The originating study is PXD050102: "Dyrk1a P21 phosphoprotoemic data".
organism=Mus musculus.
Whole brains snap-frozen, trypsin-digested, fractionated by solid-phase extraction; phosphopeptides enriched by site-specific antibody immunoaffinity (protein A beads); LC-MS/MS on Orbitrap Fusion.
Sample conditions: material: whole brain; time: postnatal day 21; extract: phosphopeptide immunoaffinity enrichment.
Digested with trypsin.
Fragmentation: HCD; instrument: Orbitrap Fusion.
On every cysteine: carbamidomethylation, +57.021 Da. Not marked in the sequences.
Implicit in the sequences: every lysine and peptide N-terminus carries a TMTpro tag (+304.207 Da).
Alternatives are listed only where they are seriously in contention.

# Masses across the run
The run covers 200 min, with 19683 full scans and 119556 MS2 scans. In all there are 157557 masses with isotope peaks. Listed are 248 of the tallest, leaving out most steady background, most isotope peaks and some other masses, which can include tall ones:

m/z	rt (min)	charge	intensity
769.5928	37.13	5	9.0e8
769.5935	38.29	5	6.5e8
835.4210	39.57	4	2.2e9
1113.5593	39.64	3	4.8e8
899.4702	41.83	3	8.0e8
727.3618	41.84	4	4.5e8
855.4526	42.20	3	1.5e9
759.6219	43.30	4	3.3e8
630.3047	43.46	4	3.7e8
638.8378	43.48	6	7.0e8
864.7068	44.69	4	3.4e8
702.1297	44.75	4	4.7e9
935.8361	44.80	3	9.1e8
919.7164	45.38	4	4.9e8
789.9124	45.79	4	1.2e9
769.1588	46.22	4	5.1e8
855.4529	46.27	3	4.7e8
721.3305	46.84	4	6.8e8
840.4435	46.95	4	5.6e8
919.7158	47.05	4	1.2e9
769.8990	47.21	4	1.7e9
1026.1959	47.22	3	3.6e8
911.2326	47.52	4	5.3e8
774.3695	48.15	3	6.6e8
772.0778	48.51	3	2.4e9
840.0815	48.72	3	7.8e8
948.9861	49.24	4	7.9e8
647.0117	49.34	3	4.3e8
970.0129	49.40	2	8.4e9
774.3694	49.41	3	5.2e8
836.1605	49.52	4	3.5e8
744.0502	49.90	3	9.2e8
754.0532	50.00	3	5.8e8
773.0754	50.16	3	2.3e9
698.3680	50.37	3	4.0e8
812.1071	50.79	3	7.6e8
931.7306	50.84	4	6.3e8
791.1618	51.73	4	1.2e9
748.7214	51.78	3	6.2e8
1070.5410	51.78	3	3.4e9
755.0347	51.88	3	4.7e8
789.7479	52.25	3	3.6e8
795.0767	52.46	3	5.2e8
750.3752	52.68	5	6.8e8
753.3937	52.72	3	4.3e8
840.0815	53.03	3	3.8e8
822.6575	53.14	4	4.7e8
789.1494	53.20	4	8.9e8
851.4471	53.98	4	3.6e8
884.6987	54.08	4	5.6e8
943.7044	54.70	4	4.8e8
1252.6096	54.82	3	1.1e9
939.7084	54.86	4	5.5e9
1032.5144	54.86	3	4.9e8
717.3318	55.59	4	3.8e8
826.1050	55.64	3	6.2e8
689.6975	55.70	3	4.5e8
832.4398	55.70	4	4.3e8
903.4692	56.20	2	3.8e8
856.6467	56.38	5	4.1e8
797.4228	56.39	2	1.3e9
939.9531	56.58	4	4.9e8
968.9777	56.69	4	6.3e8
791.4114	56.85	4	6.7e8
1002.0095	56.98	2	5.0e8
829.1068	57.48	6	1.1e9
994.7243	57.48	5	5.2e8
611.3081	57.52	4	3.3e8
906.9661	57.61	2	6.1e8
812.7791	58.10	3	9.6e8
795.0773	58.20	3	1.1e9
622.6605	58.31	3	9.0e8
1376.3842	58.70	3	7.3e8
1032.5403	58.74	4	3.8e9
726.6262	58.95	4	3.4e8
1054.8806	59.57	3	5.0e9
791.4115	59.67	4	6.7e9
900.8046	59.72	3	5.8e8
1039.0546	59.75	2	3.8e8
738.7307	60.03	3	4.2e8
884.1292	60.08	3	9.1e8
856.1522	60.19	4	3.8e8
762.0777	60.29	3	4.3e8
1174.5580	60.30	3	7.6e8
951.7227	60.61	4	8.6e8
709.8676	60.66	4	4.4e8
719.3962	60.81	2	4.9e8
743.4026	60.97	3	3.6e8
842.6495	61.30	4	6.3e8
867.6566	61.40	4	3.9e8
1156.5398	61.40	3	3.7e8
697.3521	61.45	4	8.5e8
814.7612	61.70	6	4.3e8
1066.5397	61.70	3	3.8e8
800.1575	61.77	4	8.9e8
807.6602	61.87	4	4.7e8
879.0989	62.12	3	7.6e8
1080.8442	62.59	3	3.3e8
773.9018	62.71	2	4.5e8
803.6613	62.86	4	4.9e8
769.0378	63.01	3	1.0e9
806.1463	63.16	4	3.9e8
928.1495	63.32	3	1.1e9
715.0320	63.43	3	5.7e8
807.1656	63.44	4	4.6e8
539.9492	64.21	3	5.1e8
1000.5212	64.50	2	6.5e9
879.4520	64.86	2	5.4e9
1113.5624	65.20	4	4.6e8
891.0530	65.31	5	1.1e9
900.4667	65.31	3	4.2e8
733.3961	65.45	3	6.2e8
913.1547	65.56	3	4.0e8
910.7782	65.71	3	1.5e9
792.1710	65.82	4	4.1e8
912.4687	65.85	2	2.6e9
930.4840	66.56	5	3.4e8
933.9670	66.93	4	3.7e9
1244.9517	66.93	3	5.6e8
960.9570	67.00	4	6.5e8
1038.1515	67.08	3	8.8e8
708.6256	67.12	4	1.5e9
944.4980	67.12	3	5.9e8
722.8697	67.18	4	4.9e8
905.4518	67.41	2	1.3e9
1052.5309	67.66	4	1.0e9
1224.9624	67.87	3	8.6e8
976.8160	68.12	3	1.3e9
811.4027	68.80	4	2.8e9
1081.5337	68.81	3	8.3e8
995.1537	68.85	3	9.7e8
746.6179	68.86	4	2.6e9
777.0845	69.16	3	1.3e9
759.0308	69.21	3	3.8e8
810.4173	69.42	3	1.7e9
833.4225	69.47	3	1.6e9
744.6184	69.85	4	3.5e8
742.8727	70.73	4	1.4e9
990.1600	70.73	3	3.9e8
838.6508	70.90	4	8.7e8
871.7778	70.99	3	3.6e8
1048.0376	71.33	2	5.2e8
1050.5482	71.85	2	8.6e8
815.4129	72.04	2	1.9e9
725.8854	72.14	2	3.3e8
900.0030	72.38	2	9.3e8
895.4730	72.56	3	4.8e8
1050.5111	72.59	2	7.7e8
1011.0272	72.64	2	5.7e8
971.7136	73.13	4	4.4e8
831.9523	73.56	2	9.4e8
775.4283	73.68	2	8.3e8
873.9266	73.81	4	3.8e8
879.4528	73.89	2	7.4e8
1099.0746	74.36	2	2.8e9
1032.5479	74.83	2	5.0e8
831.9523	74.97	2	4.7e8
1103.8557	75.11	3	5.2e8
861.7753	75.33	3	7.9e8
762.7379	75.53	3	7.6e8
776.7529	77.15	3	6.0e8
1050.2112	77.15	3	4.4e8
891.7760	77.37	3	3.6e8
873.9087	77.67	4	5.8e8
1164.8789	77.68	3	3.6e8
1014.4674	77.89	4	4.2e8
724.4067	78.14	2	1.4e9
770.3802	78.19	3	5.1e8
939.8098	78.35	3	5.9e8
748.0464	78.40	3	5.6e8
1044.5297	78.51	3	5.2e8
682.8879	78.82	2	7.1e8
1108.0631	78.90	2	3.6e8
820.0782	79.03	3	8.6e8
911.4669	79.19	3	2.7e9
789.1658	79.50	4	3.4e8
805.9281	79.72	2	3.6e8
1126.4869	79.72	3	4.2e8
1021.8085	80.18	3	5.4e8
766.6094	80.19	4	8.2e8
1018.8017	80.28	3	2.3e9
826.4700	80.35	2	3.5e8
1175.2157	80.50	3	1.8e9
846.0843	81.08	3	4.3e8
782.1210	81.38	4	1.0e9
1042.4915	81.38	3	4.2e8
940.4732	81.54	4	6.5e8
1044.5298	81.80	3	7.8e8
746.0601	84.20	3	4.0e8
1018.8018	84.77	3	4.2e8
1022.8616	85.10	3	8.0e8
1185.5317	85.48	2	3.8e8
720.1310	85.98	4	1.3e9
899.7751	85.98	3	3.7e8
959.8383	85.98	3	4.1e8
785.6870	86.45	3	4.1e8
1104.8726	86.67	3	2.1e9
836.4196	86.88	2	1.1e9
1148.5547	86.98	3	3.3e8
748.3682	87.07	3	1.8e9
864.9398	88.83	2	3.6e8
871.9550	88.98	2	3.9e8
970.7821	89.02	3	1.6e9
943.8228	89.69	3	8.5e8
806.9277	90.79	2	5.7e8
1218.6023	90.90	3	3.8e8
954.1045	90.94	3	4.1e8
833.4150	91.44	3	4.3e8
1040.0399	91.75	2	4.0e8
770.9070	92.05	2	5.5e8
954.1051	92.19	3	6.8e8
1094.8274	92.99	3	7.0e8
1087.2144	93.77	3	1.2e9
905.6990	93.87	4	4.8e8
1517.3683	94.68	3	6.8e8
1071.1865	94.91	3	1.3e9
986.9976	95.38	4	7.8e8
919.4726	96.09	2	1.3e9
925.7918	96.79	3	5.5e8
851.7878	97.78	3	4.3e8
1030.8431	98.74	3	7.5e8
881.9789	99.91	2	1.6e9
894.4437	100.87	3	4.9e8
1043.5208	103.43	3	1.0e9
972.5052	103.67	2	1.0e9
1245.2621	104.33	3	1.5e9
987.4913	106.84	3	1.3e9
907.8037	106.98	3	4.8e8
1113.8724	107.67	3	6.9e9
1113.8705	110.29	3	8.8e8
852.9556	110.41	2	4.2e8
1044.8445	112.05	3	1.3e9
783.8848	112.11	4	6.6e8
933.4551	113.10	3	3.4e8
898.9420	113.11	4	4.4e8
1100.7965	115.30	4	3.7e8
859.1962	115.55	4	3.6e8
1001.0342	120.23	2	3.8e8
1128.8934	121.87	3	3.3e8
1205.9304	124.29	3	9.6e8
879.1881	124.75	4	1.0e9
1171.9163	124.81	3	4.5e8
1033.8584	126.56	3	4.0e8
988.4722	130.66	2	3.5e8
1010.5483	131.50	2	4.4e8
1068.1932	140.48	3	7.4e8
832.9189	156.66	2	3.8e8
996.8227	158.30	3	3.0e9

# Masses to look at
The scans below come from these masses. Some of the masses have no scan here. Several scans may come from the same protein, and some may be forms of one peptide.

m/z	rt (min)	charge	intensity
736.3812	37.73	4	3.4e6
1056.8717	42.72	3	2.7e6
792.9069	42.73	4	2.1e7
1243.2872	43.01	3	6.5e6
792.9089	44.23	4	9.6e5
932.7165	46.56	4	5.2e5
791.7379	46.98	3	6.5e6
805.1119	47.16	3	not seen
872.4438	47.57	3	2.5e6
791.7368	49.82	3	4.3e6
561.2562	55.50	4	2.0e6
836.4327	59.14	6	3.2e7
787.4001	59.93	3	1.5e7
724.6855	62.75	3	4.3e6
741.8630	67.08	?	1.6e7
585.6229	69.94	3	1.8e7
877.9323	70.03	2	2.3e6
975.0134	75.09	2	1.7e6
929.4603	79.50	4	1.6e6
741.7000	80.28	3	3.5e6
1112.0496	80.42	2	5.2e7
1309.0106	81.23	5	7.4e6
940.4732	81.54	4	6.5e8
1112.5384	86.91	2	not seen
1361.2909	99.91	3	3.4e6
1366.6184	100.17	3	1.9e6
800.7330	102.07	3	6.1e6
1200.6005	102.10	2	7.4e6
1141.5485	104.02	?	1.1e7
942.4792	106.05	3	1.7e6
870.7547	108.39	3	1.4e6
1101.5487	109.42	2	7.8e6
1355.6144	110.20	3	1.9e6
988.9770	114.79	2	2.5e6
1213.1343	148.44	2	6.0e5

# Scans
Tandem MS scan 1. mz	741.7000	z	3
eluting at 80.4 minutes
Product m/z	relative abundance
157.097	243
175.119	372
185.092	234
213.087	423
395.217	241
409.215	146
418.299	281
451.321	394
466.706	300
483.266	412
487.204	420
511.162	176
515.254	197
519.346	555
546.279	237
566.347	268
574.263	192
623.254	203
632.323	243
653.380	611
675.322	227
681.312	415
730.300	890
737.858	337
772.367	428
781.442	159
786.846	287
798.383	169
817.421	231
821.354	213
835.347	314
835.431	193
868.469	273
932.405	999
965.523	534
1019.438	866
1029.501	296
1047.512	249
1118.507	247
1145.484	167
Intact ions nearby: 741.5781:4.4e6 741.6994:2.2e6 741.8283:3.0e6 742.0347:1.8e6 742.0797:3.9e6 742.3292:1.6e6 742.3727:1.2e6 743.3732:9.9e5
Call: LTSS(+79.97)CPDLPSQSDK, probability 0.65; else LTS(+79.97)SCPDLPSQSDK, probability 0.35
The fragments leave the site open.
Protein: Syntaxin-17 (Stx17, Q9D0I4)
Fragment annotation, assuming the first:
418.30,b1
451.32,y1
483.27,y6(2+)
519.35,b2
566.35,y2
653.38,y3
781.44,y4
835.43,b5-H3PO4
868.47,y5
965.52,y6
1047.51,b7-H3PO4
1145.48,b7

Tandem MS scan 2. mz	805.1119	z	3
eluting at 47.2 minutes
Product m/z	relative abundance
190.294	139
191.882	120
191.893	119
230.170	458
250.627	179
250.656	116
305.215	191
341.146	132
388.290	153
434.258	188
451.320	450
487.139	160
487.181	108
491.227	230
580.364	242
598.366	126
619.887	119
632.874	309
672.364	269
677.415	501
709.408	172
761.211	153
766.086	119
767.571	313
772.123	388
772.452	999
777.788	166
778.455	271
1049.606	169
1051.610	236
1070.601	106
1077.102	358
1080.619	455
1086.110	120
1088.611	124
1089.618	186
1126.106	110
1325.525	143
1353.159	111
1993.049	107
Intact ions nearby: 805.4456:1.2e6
Call: IDGIAEAAPQHLDTPEK, probability 0.65; else other, probability 0.35
Protein: Pseudouridylate synthase RPUSD2 (Rpusd2, Q149F1), if the peptide is right
Fragment annotation:
305.22,tag ion
451.32,y1
580.36,y2
677.42,y3
778.46,y4

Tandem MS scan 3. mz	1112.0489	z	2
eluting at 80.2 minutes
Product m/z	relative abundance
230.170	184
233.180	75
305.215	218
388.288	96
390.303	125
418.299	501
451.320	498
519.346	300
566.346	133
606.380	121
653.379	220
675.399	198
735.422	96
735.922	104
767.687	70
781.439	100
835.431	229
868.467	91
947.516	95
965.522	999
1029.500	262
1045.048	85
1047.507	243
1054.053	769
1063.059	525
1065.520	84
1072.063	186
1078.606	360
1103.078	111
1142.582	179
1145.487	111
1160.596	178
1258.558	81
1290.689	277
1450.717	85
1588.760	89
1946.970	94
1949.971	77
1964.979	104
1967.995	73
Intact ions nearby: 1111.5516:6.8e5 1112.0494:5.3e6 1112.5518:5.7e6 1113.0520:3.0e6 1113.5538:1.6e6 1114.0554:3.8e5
Call: LTSS(+79.97)CPDLPSQSDK, probability 0.98
Protein: Syntaxin-17 (Stx17, Q9D0I4)
Fragment annotation:
305.22,tag ion
390.30,a1
418.30,b1
451.32,y1
519.35,b2
566.35,y2
606.38,b3
653.38,y3
675.40,b4-H3PO4
781.44,y4
835.43,b5-H3PO4
868.47,y5
947.52,y6-H2O
965.52,y6
1047.51,b7-H3PO4
1063.06,prec-H3PO4(2+)
1078.61,y7
1145.49,b7
1160.60,b8-H3PO4
1290.69,y9
1450.72,y10

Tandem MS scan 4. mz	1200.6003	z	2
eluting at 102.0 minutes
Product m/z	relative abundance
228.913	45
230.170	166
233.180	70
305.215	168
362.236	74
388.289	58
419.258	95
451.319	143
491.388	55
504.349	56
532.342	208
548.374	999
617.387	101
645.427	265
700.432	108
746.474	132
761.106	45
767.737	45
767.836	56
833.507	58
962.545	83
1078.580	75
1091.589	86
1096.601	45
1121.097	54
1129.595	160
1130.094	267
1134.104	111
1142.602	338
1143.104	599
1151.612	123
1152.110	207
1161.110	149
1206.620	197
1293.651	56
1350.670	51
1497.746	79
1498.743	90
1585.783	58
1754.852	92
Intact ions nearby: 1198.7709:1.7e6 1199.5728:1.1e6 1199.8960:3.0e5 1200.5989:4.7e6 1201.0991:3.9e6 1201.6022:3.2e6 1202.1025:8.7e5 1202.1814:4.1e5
Call: GGLLTSEEDSGFSTS(+79.97)PK, probability 0.95
Protein: Zinc finger protein 148 (Znf148, Q61624)
Fragment annotation:
305.22,tag ion
362.24,b1
419.26,b2
451.32,y1
504.35,a3
532.34,b3
548.37,y2
645.43,b4
746.47,b5
833.51,b6
962.55,b7
1091.59,b8
1096.60,y8-H3PO4
1151.61,prec-H3PO4(2+)
1152.11,prec-H3PO4(2+) 13C
1206.62,b9
1293.65,b10
1350.67,b11
1497.75,b12
1498.74,b12 13C
1754.85,b15-H3PO4

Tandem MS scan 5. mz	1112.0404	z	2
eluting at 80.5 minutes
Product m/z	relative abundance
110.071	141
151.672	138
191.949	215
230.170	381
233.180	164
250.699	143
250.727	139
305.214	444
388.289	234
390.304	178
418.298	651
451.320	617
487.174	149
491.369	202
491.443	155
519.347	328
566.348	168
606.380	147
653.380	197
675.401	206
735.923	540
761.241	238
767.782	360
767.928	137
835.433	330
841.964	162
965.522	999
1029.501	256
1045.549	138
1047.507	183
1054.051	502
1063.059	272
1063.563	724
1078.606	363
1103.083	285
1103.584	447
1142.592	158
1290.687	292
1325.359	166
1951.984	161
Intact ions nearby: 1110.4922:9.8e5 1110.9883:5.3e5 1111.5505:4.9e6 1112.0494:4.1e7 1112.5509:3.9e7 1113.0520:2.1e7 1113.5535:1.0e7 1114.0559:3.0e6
The same precursor as scan 3 and at about the same time. Recurring here: that scan's b2, b3, y1, y2, y3, y6, y7 and y9.
Call: LTSS(+79.97)CPDLPSQSDK, probability 0.95
Protein: Syntaxin-17 (Stx17, Q9D0I4)
Fragment annotation:
305.21,tag ion
390.30,a1
418.30,b1
451.32,y1
519.35,b2
566.35,y2
606.38,b3
653.38,y3
675.40,b4-H3PO4
835.43,b5-H3PO4
965.52,y6
1047.51,b7-H3PO4
1063.06,prec-H3PO4(2+)
1078.61,y7
1290.69,y9

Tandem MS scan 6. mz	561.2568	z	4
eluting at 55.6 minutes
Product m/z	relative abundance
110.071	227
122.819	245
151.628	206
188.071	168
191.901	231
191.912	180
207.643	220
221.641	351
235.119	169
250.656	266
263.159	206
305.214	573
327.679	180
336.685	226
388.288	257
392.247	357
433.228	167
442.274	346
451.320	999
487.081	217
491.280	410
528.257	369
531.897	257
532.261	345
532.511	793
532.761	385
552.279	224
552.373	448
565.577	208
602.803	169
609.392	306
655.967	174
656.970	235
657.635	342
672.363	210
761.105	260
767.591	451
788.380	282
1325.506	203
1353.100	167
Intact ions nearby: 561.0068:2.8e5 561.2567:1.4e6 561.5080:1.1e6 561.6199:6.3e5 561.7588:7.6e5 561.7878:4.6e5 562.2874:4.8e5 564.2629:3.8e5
Call: unidentified

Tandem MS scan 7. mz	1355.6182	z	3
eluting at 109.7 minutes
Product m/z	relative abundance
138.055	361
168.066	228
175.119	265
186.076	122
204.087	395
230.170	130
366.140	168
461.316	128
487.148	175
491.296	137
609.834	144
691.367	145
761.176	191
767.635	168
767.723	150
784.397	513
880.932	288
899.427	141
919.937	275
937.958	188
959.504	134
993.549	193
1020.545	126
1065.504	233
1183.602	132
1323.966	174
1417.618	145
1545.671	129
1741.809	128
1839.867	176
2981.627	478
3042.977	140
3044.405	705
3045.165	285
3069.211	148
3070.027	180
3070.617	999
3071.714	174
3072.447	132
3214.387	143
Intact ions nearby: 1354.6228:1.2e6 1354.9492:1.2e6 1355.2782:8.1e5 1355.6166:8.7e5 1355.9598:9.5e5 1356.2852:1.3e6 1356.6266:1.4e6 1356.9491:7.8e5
Call: RPYTGNPQYTY(+79.97)NNWSPPVQSNETSN(+0.98)GYFLER, probability 0.90
Protein: Ubiquitin carboxyl-terminal hydrolase 9X (Usp9x, P70398)
Fragment annotation:
175.12,y1
461.32,b1
609.83,b8(2+)
691.37,b9(2+)
784.40,y6
899.43,y7
919.94,y16(2+)
993.55,b6
1417.62,y12
1545.67,y13
1741.81,y15
1839.87,b12

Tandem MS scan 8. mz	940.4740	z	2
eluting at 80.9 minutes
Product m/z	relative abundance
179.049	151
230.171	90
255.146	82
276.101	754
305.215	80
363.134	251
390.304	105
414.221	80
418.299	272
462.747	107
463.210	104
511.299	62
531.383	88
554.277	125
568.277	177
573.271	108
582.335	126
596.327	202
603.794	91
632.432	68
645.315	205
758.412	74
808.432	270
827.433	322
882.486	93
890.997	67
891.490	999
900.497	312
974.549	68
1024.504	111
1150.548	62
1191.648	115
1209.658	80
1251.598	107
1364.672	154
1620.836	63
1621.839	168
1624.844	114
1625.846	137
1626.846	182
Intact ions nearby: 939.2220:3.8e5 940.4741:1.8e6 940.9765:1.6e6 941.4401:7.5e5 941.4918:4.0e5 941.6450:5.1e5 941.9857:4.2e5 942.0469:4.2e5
Call: ILTGS(+79.97)SEPEAAPAPR, probability 0.90; else ILTGSS(+79.97)EPEAAPAPR, probability 0.05
The fragments leave the site open.
Protein: ProSAAS (Pcsk1n, Q9QXV0)
Fragment annotation, assuming the first:
255.15,y2-NH3
305.22,tag ion
390.30,a1
418.30,b1
511.30,y5
531.38,b2
582.34,y6
632.43,b3
808.43,y8
891.49,prec-H3PO4(2+)
974.55,b7-H3PO4
1024.50,y10
1150.55,y12-H3PO4
1251.60,y13-H3PO4
1364.67,y14-H3PO4

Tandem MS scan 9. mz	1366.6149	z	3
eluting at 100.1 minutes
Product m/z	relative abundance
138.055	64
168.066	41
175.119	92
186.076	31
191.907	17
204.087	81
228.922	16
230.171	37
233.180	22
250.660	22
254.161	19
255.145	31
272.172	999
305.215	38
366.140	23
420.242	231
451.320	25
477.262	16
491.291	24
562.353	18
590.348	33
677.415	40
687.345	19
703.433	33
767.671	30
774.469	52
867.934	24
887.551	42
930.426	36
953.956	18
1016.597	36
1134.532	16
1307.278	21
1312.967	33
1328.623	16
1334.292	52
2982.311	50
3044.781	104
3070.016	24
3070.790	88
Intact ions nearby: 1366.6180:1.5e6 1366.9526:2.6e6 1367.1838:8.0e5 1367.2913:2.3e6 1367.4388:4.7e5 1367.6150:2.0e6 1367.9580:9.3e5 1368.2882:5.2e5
Call: N(+0.98)GILAIEGT(+79.97)GSDVDDDM(+15.99)SGDEKQDNESNVDPR, probability 0.90
Protein: Ubiquitin carboxyl-terminal hydrolase 9X (Usp9x, P70398)
Fragment annotation:
175.12,y1
254.16,y2-H2O
255.15,y2-NH3
272.17,y2
305.22,tag ion
420.24,b1
477.26,b2
562.35,a3
590.35,b3
687.35,y6
703.43,b4
774.47,b5
867.93,y12(2+)
887.55,b6
930.43,y8
953.96,y14(2+)
1016.60,b7

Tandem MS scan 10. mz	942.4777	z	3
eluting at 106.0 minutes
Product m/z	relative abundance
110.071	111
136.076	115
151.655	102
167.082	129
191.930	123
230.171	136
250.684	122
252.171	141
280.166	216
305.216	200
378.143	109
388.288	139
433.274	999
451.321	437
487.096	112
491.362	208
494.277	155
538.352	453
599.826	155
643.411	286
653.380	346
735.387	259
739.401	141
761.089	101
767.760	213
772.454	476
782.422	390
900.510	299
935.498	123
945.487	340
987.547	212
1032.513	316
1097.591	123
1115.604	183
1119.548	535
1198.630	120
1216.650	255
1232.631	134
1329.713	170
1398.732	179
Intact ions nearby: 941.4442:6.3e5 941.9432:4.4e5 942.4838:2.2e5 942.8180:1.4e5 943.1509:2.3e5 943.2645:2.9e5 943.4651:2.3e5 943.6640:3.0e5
Call: QPLEQSQTIS(+79.97)PLSSYEDSK, probability 0.95
Protein: Zinc finger protein 148 (Znf148, Q61624)
Fragment annotation:
136.08,imm(Y)
305.22,tag ion
378.14,internal IS(+79.97)P
433.27,b1
451.32,y1
538.35,y2
643.41,b3
653.38,y3
772.45,b4
782.42,y4
900.51,b5
945.49,y5
987.55,b6
1032.51,y6
1097.59,b7-H2O
1115.60,b7
1119.55,y7
1198.63,b8-H2O
1216.65,b8
1232.63,y8

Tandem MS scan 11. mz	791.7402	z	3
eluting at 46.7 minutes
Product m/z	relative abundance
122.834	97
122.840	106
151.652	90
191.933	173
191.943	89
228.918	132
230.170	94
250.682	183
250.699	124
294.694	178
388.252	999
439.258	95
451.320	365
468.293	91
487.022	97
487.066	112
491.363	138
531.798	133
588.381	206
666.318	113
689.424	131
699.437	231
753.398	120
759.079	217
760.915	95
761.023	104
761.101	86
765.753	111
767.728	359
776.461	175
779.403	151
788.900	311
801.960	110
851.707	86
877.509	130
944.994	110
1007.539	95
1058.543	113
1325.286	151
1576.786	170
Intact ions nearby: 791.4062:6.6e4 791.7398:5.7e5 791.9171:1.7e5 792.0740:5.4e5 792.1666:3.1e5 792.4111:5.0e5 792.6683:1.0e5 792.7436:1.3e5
Call: T(+79.97)PTLPASGSN(+0.98)GQTSTHK, probability 0.90
Protein: Opioid growth factor receptor-like protein 1 (Ogfrl1, Q8VE52)
Fragment annotation:
294.69,y2(2+)
439.26,y5(2+)
451.32,y1
531.80,y7(2+)
588.38,y2
666.32,b3-H2O
689.42,y3
699.44,b4-H3PO4
759.08,prec-H3PO4(3+)
776.46,y4
779.40,b4-H2O
788.90,y13(2+)
877.51,y5
1576.79,y13

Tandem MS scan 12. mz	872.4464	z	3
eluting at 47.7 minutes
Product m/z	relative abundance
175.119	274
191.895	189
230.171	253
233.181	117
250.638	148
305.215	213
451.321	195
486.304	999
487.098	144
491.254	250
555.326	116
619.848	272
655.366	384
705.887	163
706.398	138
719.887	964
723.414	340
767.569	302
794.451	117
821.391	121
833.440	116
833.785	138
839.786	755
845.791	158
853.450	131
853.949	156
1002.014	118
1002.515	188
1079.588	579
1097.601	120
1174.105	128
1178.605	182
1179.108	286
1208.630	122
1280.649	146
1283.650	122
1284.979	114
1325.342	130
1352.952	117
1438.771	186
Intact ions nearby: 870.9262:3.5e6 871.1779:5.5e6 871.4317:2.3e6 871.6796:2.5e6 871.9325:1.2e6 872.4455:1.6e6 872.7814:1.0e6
Call: KENEEAEPSTAPGT(+79.97)PTLR, probability 0.90
Protein: ATP-binding cassette sub-family C member 4 (Abcc4, E9Q236)
Fragment annotation:
175.12,y1
305.22,tag ion
486.30,y4
555.33,b4(2+)
619.85,b5(2+)
655.37,b6(2+)
719.89,b7(2+)
723.41,y7-H3PO4
794.45,y8-H3PO4
821.39,y7
839.79,prec-H3PO4(3+)
853.45,b10-H2O(2+)
853.95,b10-H2O(2+) 13C
1079.59,y11-H3PO4
1208.63,y12-H3PO4
1438.77,b7

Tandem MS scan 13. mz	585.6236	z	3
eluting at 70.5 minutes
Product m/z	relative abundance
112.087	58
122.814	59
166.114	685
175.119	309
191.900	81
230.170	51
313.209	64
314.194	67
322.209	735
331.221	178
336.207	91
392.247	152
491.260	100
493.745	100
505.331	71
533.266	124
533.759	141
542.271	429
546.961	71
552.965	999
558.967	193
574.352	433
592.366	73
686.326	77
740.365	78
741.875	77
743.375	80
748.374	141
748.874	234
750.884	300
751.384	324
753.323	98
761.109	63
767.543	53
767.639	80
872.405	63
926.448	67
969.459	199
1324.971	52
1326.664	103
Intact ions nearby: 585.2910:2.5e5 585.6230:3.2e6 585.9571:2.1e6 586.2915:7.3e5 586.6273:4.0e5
Call: SLS(+79.97)PPWEQDRR, probability 0.99
Protein: Melanoma inhibitory activity protein 2 (Mia2, Q91ZV0)
Fragment annotation:
112.09,imm(R-NH3)
166.11,y2(2+)
175.12,y1
313.21,y2-H2O
314.19,y2-NH3
331.22,y2
392.25,b1
493.75,y7(2+)
505.33,b2
533.27,y8-H2O(2+)
533.76,y8-NH3(2+)
542.27,y8(2+)
552.97,prec-H3PO4(3+)
574.35,b3-H3PO4
686.33,y5-NH3
753.32,internal PPWEQD
872.41,y6-NH3
969.46,y7-NH3
1326.66,b9-H3PO4

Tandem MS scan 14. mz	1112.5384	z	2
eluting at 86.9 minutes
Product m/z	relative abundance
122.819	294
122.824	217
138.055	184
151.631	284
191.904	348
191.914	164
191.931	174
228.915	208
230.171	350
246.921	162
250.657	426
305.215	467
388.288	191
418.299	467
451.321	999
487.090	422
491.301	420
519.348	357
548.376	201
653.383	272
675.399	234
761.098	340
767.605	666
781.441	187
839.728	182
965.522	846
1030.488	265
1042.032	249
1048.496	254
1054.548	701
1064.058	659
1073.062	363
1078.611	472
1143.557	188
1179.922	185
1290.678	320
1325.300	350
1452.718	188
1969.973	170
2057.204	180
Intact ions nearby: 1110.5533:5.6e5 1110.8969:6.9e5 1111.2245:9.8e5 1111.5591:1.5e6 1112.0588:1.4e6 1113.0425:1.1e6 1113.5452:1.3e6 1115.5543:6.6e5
Call: LTSS(+79.97)CPDLPSQSDK isolated at M+1, probability 0.55; else LTS(+79.97)SCPDLPSQSDK isolated at M+1, probability 0.40
The fragments leave the site open.
Protein: Syntaxin-17 (Stx17, Q9D0I4)
Fragment annotation, assuming the first:
305.22,tag ion
418.30,b1
451.32,y1
519.35,b2
653.38,y3
675.40,b4-H3PO4
781.44,y4
965.52,y6
1078.61,y7
1290.68,y9

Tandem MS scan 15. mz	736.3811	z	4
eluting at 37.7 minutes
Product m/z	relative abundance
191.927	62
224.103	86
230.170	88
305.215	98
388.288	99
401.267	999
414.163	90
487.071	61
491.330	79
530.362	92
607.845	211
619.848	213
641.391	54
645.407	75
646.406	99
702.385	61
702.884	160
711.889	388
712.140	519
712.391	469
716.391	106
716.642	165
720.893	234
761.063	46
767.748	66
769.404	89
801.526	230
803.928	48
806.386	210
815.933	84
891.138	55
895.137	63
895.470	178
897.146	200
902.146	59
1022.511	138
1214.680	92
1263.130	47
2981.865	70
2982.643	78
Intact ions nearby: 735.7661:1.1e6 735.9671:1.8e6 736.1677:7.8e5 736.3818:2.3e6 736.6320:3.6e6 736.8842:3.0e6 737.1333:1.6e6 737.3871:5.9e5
Call: GEEADKPS(+79.97)PEPGSGDPKPR, probability 0.90
Protein: Opioid growth factor receptor-like protein 1 (Ogfrl1, Q8VE52)
Fragment annotation:
305.22,tag ion
401.27,y4(2+)
414.16,internal PGSGD
530.36,internal KP
607.85,y9(2+)
619.85,b6(2+)
702.88,b8-H3PO4(2+)
711.89,prec-H3PO4(4+)
712.14,prec-H3PO4(4+) 13C
712.39,prec-H3PO4(4+) 13C2
720.89,y11(2+)
801.53,y4
803.93,y13-H3PO4(2+)
806.39,b5
815.93,b10-H3PO4(2+)
1022.51,b15-H3PO4(2+)
1214.68,y9

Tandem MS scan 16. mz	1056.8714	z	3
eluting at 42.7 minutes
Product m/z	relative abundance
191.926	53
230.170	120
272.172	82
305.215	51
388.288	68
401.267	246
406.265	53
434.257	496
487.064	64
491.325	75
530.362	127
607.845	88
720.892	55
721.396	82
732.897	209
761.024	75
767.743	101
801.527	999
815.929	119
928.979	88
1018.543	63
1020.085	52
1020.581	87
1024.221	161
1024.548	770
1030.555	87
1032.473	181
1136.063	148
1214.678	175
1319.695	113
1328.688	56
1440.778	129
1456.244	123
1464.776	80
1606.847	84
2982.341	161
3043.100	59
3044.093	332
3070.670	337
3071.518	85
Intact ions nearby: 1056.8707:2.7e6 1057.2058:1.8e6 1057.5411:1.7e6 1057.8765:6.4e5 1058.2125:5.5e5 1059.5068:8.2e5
Relative to scan 15, the neutral mass is about 226.10 Da heavier. Recurring here: that scan's y4, y4(2+), y9, y9(2+) and y11(2+). Shifted by that mass, divided by the ion's charge: scan 15's b5 to 1032.47 (b7 here), b6(2+) to 732.90 (b8(2+) here).
Call: EPGEEADKPS(+79.97)PEPGSGDPKPR, probability 0.90
Protein: Opioid growth factor receptor-like protein 1 (Ogfrl1, Q8VE52)
Fragment annotation:
272.17,y2
305.22,tag ion
401.27,y4(2+)
406.27,a1
434.26,b1
530.36,internal KP
607.85,y9(2+)
720.89,y11(2+)
721.40,y11(2+) 13C
732.90,b8(2+)
801.53,y4
815.93,b10-H3PO4(2+)
928.98,b12-H3PO4(2+)
1020.09,y14-H3PO4(2+)
1020.58,y14-H3PO4(2+) 13C
1024.22,prec-H3PO4(3+)
1032.47,b7
1214.68,y9
1440.78,y11
1464.78,b8
1606.85,y13-H3PO4

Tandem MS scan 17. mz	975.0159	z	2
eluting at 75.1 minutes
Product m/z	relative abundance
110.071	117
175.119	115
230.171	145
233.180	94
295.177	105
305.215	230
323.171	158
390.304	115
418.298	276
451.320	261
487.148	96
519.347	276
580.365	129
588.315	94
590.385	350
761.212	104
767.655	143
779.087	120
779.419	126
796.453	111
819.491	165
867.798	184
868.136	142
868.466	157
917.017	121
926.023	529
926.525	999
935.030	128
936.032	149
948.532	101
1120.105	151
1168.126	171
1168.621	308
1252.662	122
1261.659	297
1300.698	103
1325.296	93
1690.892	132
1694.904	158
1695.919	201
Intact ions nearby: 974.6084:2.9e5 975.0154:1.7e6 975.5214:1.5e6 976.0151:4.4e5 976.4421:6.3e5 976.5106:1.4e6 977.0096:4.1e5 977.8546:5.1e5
Call: LTAPSEEAS(+79.97)VEK, probability 0.95
Protein: Protein phosphatase 1 regulatory subunit 16A (Ppp1r16a, Q923M0)
Fragment annotation:
305.22,tag ion
390.30,a1
418.30,b1
451.32,y1
519.35,b2
580.37,y2
590.39,b3
819.49,y5-H3PO4
926.02,prec-H3PO4(2+)
926.53,prec-H3PO4(2+) 13C
948.53,y6-H3PO4
1261.66,y9-H3PO4

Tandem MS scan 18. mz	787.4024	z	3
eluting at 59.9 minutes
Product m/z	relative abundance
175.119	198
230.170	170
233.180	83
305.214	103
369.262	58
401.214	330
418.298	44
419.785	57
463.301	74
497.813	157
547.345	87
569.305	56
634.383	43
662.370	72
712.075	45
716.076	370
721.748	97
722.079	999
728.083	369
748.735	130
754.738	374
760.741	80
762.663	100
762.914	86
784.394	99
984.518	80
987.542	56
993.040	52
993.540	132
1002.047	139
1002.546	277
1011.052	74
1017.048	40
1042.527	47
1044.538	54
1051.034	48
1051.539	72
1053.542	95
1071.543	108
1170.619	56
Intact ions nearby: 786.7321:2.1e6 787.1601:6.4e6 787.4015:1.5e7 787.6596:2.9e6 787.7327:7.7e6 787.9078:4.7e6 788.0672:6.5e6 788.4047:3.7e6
Call: KTSS(+79.97)VSSISQVS(+79.97)PER, probability 0.90
Protein: Phosphatidylinositol 4-kinase alpha (Pi4ka, E9Q3L2)
Fragment annotation:
175.12,y1
305.21,tag ion
369.26,b1(2+)
401.21,y3
419.79,b2(2+)
463.30,b3(2+)
497.81,b4-H3PO4(2+)
547.35,b5-H3PO4(2+)
569.31,y5-H3PO4
634.38,b7-H3PO4(2+)
754.74,prec-H3PO4(3+)
784.39,y7-H3PO4
984.52,y9-H3PO4
1044.54,b14-H3PO4(2+)
1071.54,y10-H3PO4
1170.62,y11-H3PO4

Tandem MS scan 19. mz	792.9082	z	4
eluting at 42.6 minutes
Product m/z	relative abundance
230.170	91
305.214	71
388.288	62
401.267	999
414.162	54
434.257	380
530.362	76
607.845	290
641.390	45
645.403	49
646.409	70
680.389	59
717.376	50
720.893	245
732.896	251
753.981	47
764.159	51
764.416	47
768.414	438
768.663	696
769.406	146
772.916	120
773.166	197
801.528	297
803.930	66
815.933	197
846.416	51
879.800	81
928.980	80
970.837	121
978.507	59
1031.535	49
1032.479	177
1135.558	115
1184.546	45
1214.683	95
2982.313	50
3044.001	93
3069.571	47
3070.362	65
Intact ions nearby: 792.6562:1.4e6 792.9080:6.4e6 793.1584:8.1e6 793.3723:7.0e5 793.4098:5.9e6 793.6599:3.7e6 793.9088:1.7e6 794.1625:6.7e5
The same neutral mass as scan 16, at another charge and at about the same time. Shared peaks include that scan's b1, b7, b8(2+), y4, y4(2+), y9, y9(2+) and y11(2+).
Call: EPGEEADKPS(+79.97)PEPGSGDPKPR, probability 0.90
Protein: Opioid growth factor receptor-like protein 1 (Ogfrl1, Q8VE52)
Fragment annotation:
305.21,tag ion
401.27,y4(2+)
414.16,internal PGSGD
434.26,b1
530.36,internal KP
607.85,y9(2+)
717.38,b4
720.89,y11(2+)
732.90,b8(2+)
768.41,prec-H3PO4(4+)
768.66,prec-H3PO4(4+) 13C
772.92,b9-NH3(2+)
801.53,y4
803.93,y13-H3PO4(2+)
815.93,b10-H3PO4(2+)
846.42,b5
928.98,b12-H3PO4(2+)
1032.48,b7
1135.56,b17-H3PO4(2+)
1184.55,b17(2+)
1214.68,y9

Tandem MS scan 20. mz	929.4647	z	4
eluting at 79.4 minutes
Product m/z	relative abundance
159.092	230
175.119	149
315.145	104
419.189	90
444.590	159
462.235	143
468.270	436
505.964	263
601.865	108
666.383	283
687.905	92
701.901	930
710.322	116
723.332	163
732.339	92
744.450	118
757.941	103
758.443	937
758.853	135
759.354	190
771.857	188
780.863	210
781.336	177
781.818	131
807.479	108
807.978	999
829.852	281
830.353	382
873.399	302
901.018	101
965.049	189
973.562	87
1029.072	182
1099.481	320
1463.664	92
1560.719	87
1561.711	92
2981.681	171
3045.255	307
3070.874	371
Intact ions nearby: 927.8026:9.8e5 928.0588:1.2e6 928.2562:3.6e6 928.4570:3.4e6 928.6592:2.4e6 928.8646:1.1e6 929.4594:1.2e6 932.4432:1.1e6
Call: KEHAQEAIVWQQPPPTS(+79.97)PEPLEDEDR, probability 0.90; else KEHAQEAIVWQQPPPT(+79.97)SPEPLEDEDR, probability 0.10
The fragments leave the site open.
Protein: Protein phosphatase 1 regulatory subunit 16A (Ppp1r16a, Q923M0)
Fragment annotation, assuming the first:
159.09,imm(W)
175.12,y1
315.15,internal WQ
419.19,y3
444.59,b6(3+)
468.27,b7(3+)
505.96,b8(3+)
601.87,b5(2+)
666.38,b6(2+)
701.90,b7(2+)
732.34,y13-H3PO4(2+)
758.44,b8(2+)
780.86,y14-H3PO4(2+)
807.98,b9(2+)
829.85,y14(2+)
830.35,y14(2+) 13C
873.40,y7
901.02,b10(2+)
965.05,b11(2+)
1029.07,b12(2+)
1099.48,y9
1463.66,y13-H3PO4
1560.72,y14-H3PO4
1561.71,y14-H3PO4 13C

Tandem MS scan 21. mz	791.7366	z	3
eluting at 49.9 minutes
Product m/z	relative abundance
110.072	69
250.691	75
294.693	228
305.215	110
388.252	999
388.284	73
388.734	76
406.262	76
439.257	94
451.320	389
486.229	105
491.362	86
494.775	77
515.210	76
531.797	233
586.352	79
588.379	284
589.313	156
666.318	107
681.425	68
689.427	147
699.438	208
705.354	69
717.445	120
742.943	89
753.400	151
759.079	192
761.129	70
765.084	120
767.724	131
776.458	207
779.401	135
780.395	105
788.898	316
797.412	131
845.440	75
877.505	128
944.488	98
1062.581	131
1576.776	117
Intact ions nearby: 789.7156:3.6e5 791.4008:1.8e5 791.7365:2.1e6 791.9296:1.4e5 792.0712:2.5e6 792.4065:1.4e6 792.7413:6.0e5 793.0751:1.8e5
Call: T(+79.97)PTLPASGSNGQTSTHK isolated at M+1, probability 0.95
Protein: Opioid growth factor receptor-like protein 1 (Ogfrl1, Q8VE52)
Fragment annotation:
110.07,imm(H)
294.69,y2(2+)
305.22,tag ion
388.73,y4(2+)
439.26,y5(2+)
451.32,y1
486.23,b1
494.78,y6-NH3(2+)
531.80,y7(2+)
586.35,b3-H3PO4
588.38,y2
666.32,b3-H2O
689.43,y3
699.44,b4-H3PO4
776.46,y4
779.40,b4-H2O
797.41,b4
877.51,y5
1062.58,y7

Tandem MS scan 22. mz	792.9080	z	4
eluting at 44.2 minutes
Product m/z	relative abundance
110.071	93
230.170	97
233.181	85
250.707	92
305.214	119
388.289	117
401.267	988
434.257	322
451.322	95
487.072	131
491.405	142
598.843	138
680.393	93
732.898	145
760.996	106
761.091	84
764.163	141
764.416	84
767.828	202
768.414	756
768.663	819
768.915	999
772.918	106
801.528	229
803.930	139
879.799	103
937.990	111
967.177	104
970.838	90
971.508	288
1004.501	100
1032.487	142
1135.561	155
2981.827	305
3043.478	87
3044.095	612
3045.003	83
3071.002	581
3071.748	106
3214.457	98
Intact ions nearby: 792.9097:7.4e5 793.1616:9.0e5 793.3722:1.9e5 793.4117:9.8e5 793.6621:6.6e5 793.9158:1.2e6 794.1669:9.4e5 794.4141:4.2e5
Same precursor as scan 19, but 2 min later. A modification may sit on another residue here, which would move the fragments between the two sites. The peaks in common include that scan's b1, b7, b8(2+), y4 and y4(2+).
Call: EPGEEADKPSPEPGS(+79.97)GDPKPR, probability 0.90
Protein: Opioid growth factor receptor-like protein 1 (Ogfrl1, Q8VE52)
Fragment annotation:
305.21,tag ion
401.27,y4(2+)
434.26,b1
598.84,y9-H3PO4(2+)
732.90,b8(2+)
768.41,prec-H3PO4(4+)
768.66,prec-H3PO4(4+) 13C
768.92,prec-H3PO4(4+) 13C2
772.92,b9-NH3(2+)
801.53,y4
803.93,y13-H3PO4(2+)
937.99,b12(2+)
1032.49,b7
1135.56,b17-H3PO4(2+)

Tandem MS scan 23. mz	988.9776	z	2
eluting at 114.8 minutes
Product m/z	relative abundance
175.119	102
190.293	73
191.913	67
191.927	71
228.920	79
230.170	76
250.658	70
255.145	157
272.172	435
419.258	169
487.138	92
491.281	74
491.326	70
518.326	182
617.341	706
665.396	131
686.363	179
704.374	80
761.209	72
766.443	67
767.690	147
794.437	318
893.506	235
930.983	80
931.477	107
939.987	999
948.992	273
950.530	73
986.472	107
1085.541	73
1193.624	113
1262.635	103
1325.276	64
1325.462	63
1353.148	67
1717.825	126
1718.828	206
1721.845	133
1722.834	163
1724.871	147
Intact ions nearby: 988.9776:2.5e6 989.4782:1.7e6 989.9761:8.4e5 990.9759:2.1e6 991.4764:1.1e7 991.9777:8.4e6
Call: NVFEVGAGDS(+79.97)PTFPR, probability 0.99
Protein: Mitogen-activated protein kinase kinase kinase 11 (Map3k11, Q80XI6)
Fragment annotation:
175.12,y1
255.15,y2-NH3
272.17,y2
419.26,b1
518.33,b2
617.34,y5
665.40,b3
686.36,y6-H3PO4
766.44,a4
794.44,b4
893.51,b5
939.99,prec-H3PO4(2+)
950.53,b6
986.47,y10-H3PO4
1085.54,y11-H3PO4
1193.62,b9
1262.64,b10-H3PO4

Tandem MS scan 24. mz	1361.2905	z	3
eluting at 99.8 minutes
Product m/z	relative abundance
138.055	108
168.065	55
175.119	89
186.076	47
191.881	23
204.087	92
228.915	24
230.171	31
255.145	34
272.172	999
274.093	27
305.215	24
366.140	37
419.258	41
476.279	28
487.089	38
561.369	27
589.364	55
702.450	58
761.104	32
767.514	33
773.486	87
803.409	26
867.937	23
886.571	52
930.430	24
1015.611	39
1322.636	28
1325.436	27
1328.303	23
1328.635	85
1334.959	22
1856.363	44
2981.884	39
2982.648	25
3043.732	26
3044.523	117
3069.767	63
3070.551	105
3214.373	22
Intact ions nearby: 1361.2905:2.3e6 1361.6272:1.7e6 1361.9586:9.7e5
Call: NGILAIEGTGS(+79.97)DVDDDMSGDEKQDNESNVDPR isolated at M+1, probability 0.35; else NGILAIEGT(+79.97)GSDVDDDMSGDEKQDNESNVDPR isolated at M+1, probability 0.25; else NGILAIEGTGSDVDDDMS(+79.97)GDEKQDNESNVDPR isolated at M+1, probability 0.25
The fragments leave the site open.
Protein: Ubiquitin carboxyl-terminal hydrolase 9X (Usp9x, P70398)
Fragment annotation, assuming the first:
175.12,y1
255.15,y2-NH3
272.17,y2
305.22,tag ion
419.26,b1
476.28,b2
561.37,a3
589.36,b3
702.45,b4
773.49,b5
803.41,y11(2+)
867.94,y12(2+)
886.57,b6
930.43,y8
1015.61,b7
1328.30,prec-H3PO4(3+)
1328.64,prec-H3PO4(3+) 13C
1856.36,b30-H3PO4(2+)

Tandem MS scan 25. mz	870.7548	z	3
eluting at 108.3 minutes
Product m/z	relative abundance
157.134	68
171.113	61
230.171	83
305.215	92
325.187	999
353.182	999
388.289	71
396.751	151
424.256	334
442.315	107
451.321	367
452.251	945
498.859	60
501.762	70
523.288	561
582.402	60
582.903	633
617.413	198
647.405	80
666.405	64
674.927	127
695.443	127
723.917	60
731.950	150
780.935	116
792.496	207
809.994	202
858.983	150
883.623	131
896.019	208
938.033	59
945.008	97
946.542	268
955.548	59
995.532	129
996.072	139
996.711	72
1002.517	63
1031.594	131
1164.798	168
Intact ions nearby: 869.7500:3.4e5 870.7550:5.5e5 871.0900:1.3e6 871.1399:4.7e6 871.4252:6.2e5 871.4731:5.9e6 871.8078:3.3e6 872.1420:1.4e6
Call: ASIANS(+79.97)DGPPAGSQT(+79.97)PPFK, probability 0.65; else ASIANS(+79.97)DGPPAGS(+79.97)QTPPFK, probability 0.20
The fragments leave the site open.
Protein: Phosphatase and actin regulator (Phactr2, Q91VK6)
Fragment annotation, assuming the first:
305.22,tag ion
396.75,y4(2+)
451.32,y1
647.41,b4
695.44,y3
792.50,y4
1002.52,b8-H3PO4

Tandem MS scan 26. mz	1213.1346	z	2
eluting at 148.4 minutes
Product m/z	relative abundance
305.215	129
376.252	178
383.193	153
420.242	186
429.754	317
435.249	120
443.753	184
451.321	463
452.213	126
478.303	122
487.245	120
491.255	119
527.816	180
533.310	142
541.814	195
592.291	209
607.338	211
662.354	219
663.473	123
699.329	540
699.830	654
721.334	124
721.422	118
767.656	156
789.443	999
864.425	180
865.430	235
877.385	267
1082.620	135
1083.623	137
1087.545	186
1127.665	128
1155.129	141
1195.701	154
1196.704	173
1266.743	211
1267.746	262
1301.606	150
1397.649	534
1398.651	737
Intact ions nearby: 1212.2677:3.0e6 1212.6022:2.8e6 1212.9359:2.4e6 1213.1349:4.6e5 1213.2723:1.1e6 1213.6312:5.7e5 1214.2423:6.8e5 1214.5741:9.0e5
Call: DGDESS(+79.97)PILTSFELVK, probability 0.60; else DGDES(+79.97)SPILTSFELVK, probability 0.30
The fragments leave the site open.
Protein: Phosphatidylinositol 3-kinase catalytic subunit type 3 (Pik3c3, Q6PF93)
Fragment annotation, assuming the first:
305.22,tag ion
420.24,b1
451.32,y1
592.29,b3
663.47,y3
721.33,b4
877.39,b6-H3PO4
1127.67,y7

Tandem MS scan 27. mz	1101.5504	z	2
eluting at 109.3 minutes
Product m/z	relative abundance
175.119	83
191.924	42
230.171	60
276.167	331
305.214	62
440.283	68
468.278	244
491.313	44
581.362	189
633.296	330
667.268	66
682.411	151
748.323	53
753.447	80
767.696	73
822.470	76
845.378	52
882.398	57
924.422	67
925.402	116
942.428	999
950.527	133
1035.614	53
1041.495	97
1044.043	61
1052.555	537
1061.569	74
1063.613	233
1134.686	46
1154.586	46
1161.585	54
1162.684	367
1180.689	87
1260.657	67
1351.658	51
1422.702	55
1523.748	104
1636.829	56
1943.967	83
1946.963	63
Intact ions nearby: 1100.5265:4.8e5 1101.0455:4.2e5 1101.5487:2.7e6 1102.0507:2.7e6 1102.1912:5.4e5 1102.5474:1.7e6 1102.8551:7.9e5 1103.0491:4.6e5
Call: YLTAS(+79.97)QLVPPDNQDTR, probability 0.99
Protein: Phosphatidylinositol 4-kinase alpha (Pi4ka, E9Q3L2)
Fragment annotation:
175.12,y1
276.17,y2
305.21,tag ion
440.28,a1
468.28,b1
581.36,b2
633.30,y5
667.27,internal PPDNQD
682.41,b3
748.32,y6
753.45,b4
822.47,b5-H3PO4
845.38,y7
924.42,y8-H2O
925.40,y8-NH3
942.43,y8
950.53,b6-H3PO4
1041.50,y9
1052.56,prec-H3PO4(2+)
1063.61,b7-H3PO4
1154.59,y10
1161.59,b7
1162.68,b8-H3PO4
1260.66,b8
1351.66,y12-H3PO4
1422.70,y13-H3PO4
1523.75,y14-H3PO4
1636.83,y15-H3PO4

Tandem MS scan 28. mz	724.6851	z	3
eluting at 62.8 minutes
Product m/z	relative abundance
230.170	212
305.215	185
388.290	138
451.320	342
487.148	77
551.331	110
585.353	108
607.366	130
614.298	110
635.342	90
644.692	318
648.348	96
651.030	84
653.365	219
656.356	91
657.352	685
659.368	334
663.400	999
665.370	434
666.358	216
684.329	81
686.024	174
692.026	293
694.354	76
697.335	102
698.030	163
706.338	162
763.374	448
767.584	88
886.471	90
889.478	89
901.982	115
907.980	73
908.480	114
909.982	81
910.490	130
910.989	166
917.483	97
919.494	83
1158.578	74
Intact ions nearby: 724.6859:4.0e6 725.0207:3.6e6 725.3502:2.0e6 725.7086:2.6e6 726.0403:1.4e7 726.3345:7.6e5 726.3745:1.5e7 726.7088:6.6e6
Call: SGMNS(+79.97)PLRTT(+79.97)PDK, probability 0.75; else SGMNS(+79.97)PLRT(+79.97)TPDK, probability 0.10
The fragments leave the site open.
Protein: Zinc finger protein 148 (Znf148, Q61624)
Fragment annotation, assuming the first:
305.22,tag ion
451.32,y1
607.37,y8-H3PO4(2+)
614.30,b8(2+)
656.36,y8(2+)
663.40,y3
666.36,a4
692.03,prec-H3PO4(3+)
694.35,b4
706.34,b10-H3PO4(2+)
763.37,b5-H3PO4

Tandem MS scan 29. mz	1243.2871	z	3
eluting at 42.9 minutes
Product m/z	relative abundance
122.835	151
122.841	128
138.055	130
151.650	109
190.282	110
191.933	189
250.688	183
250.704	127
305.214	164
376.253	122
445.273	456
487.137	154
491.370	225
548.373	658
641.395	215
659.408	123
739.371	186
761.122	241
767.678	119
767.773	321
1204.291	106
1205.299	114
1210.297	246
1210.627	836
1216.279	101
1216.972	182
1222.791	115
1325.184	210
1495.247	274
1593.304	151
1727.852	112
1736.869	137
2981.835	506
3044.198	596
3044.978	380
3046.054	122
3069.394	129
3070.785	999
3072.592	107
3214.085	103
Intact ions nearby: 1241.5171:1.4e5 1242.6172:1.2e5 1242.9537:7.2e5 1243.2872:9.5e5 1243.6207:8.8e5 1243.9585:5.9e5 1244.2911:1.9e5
Call: AS(+79.97)PVPEDHAEAAGAEQGGESTEGNAKPK isolated at M+1, probability 0.50; else AS(+79.97)PVPEDHAEAAGAEQ(+0.98)GGESTEGNAKPK, probability 0.10; else other, probability 0.40
The 1 Da shift has two readings: isotope or deamidation.
Protein: Opioid growth factor receptor-like protein 1 (Ogfrl1, Q8VE52), if the peptide is right
Fragment annotation, assuming the first:
305.21,tag ion
376.25,b1
445.27,b2-H3PO4
548.37,y2
641.40,b4-H3PO4
739.37,b4
1210.30,prec-H3PO4(3+)
1210.63,prec-H3PO4(3+) 13C
1222.79,y6

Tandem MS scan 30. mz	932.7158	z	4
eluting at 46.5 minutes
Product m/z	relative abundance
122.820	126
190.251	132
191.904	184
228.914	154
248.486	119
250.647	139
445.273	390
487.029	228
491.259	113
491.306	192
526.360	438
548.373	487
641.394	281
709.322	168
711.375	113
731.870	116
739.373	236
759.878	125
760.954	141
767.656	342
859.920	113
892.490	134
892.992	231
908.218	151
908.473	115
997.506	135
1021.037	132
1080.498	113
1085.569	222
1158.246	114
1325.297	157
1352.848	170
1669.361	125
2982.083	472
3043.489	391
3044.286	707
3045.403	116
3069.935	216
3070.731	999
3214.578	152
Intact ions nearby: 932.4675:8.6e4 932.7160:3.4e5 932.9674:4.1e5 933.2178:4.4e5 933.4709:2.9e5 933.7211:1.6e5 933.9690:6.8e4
Call: AS(+79.97)PVPEDHAEAAGAEQGGESTEGN(+0.98)AKPK, probability 0.90
Protein: Opioid growth factor receptor-like protein 1 (Ogfrl1, Q8VE52)
Fragment annotation:
445.27,b2-H3PO4
526.36,y4(2+)
548.37,y2
641.39,b4-H3PO4
709.32,b10(2+)
711.38,a4
739.37,b4
759.88,b13-H3PO4(2+)
859.92,b15-H3PO4(2+)
892.49,y12(2+)
892.99,y12(2+) 13C
908.22,prec-H3PO4(4+)
908.47,prec-H3PO4(4+) 13C
1021.04,y14(2+)
1080.50,b7

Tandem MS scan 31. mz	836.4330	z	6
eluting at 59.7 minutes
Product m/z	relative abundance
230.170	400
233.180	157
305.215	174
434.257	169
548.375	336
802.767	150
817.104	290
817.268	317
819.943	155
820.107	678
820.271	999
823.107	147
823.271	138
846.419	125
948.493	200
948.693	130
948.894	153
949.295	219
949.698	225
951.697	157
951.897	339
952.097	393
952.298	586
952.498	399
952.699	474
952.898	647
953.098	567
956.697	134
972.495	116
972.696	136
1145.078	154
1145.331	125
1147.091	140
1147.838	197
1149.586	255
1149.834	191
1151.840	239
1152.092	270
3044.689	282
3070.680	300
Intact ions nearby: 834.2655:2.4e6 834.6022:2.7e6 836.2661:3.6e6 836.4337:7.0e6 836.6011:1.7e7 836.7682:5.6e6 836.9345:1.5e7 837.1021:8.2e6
Call: NFS(+79.97)IEQYSKFMTLLDMLLHNLQTLHMSLEDS(+79.97)IK isolated at M+1, probability 0.25; else IQRVLIVDWDVHHGQGTQFIFDQDPSVLYFSIHRYEHGR isolated at M+1, probability 0.05; else NFSIEQYSKFMTLLDMLLHNLQTLHMS(+79.97)LEDS(+79.97)IK isolated at M+1, probability 0.05; else other, probability 0.65
Protein: Ciliary-associated calcium-binding coiled-coil protein 1 (Cabcoco1, Q8CDT7), if the peptide is right
Fragment annotation, assuming the first:
305.22,tag ion
819.94,prec-H3PO4(6+)
820.11,prec-H3PO4(6+) 13C
820.27,prec-H3PO4(6+) 13C2
846.42,b4

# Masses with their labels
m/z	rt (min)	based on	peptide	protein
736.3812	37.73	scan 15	GEEADKPS(+79.97)PEPGSGDPKPR	Ogfrl1
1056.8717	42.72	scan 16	EPGEEADKPS(+79.97)PEPGSGDPKPR	Ogfrl1
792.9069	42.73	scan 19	EPGEEADKPS(+79.97)PEPGSGDPKPR	Ogfrl1
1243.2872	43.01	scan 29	AS(+79.97)PVPEDHAEAAGAEQGGESTEGNAKPK isolated at M+1 (only a guess)	Ogfrl1, if the peptide is right
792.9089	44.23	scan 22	EPGEEADKPSPEPGS(+79.97)GDPKPR	Ogfrl1
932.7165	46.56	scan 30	AS(+79.97)PVPEDHAEAAGAEQGGESTEGN(+0.98)AKPK	Ogfrl1
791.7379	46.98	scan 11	T(+79.97)PTLPASGSN(+0.98)GQTSTHK	Ogfrl1
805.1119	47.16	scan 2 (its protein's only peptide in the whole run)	IDGIAEAAPQHLDTPEK (uncertain)	Rpusd2, if the peptide is right (rests on one peptide)
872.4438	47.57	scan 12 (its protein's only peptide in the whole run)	KENEEAEPSTAPGT(+79.97)PTLR	Abcc4 (rests on one peptide)
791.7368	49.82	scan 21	T(+79.97)PTLPASGSNGQTSTHK isolated at M+1	Ogfrl1
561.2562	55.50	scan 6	unknown	-
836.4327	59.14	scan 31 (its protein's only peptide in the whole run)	NFS(+79.97)IEQYSKFMTLLDMLLHNLQTLHMSLEDS(+79.97)IK isolated at M+1 (only a guess)	Cabcoco1, if the peptide is right (rests on one peptide)
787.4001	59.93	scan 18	KTSS(+79.97)VSSISQVS(+79.97)PER	Pi4ka
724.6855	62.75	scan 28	SGMNS(+79.97)PLRTT(+79.97)PDK (site uncertain)	Znf148
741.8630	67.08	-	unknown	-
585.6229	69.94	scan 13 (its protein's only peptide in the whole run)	SLS(+79.97)PPWEQDRR	Mia2 (rests on one peptide)
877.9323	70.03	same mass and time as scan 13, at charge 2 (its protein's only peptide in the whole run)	SLS(+79.97)PPWEQDRR	Mia2 (rests on one peptide)
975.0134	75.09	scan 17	LTAPSEEAS(+79.97)VEK	Ppp1r16a
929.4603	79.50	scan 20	KEHAQEAIVWQQPPPTS(+79.97)PEPLEDEDR (site uncertain)	Ppp1r16a
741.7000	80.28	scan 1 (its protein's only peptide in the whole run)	LTSS(+79.97)CPDLPSQSDK (site uncertain)	Stx17 (rests on one peptide)
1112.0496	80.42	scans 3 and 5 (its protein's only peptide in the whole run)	LTSS(+79.97)CPDLPSQSDK	Stx17 (rests on one peptide)
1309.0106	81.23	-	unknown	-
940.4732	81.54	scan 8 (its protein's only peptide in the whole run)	ILTGS(+79.97)SEPEAAPAPR (site uncertain)	Pcsk1n (rests on one peptide)
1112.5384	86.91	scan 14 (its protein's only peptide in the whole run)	LTSS(+79.97)CPDLPSQSDK isolated at M+1 (site uncertain)	Stx17 (rests on one peptide)
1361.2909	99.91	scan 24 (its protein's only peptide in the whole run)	NGILAIEGTGS(+79.97)DVDDDMSGDEKQDNESNVDPR isolated at M+1 (site uncertain)	Usp9x (rests on one peptide)
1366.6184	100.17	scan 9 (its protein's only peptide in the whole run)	N(+0.98)GILAIEGT(+79.97)GSDVDDDM(+15.99)SGDEKQDNESNVDPR	Usp9x (rests on one peptide)
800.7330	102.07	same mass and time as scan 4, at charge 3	GGLLTSEEDSGFSTS(+79.97)PK	Znf148
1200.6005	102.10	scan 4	GGLLTSEEDSGFSTS(+79.97)PK	Znf148
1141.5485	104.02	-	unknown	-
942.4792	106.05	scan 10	QPLEQSQTIS(+79.97)PLSSYEDSK	Znf148
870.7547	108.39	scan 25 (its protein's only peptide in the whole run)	ASIANS(+79.97)DGPPAGSQT(+79.97)PPFK (site uncertain)	Phactr2 (rests on one peptide)
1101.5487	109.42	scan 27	YLTAS(+79.97)QLVPPDNQDTR	Pi4ka
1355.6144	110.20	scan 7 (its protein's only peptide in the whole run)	RPYTGNPQYTY(+79.97)NNWSPPVQSNETSN(+0.98)GYFLER	Usp9x (rests on one peptide)
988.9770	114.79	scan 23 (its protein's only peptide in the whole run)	NVFEVGAGDS(+79.97)PTFPR	Map3k11 (rests on one peptide)
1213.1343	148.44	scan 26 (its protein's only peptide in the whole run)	DGDESS(+79.97)PILTSFELVK (site uncertain)	Pik3c3 (rests on one peptide)

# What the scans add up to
- Scans 4, 10 and 28: 3 peptides of Zinc finger protein 148 (Znf148, Q61624). These scans cover residues 292-308, 403-421 and 661-673 of its 794 residues.
- Scans 7, 9 and 24: 2 peptides of Ubiquitin carboxyl-terminal hydrolase 9X (Usp9x, P70398). These scans cover residues 1583-1614 and 2429-2459 of its 2559 residues.
- Scans 11, 15, 16, 19, 21, 22 and 30: 4 peptides of Opioid growth factor receptor-like protein 1 (Ogfrl1, Q8VE52). These scans cover residues 64-91, 329-345 and 373-393 of its 464 residues. Scan 29 may belong here too.
- Scans 17 and 20: 2 peptides of Protein phosphatase 1 regulatory subunit 16A (Ppp1r16a, Q923M0). These scans cover residues 363-388 and 506-517 of its 524 residues.
- Scans 18 and 27: 2 peptides of Phosphatidylinositol 4-kinase alpha (Pi4ka, E9Q3L2). These scans cover residues 257-271 and 1423-1438 of its 2105 residues.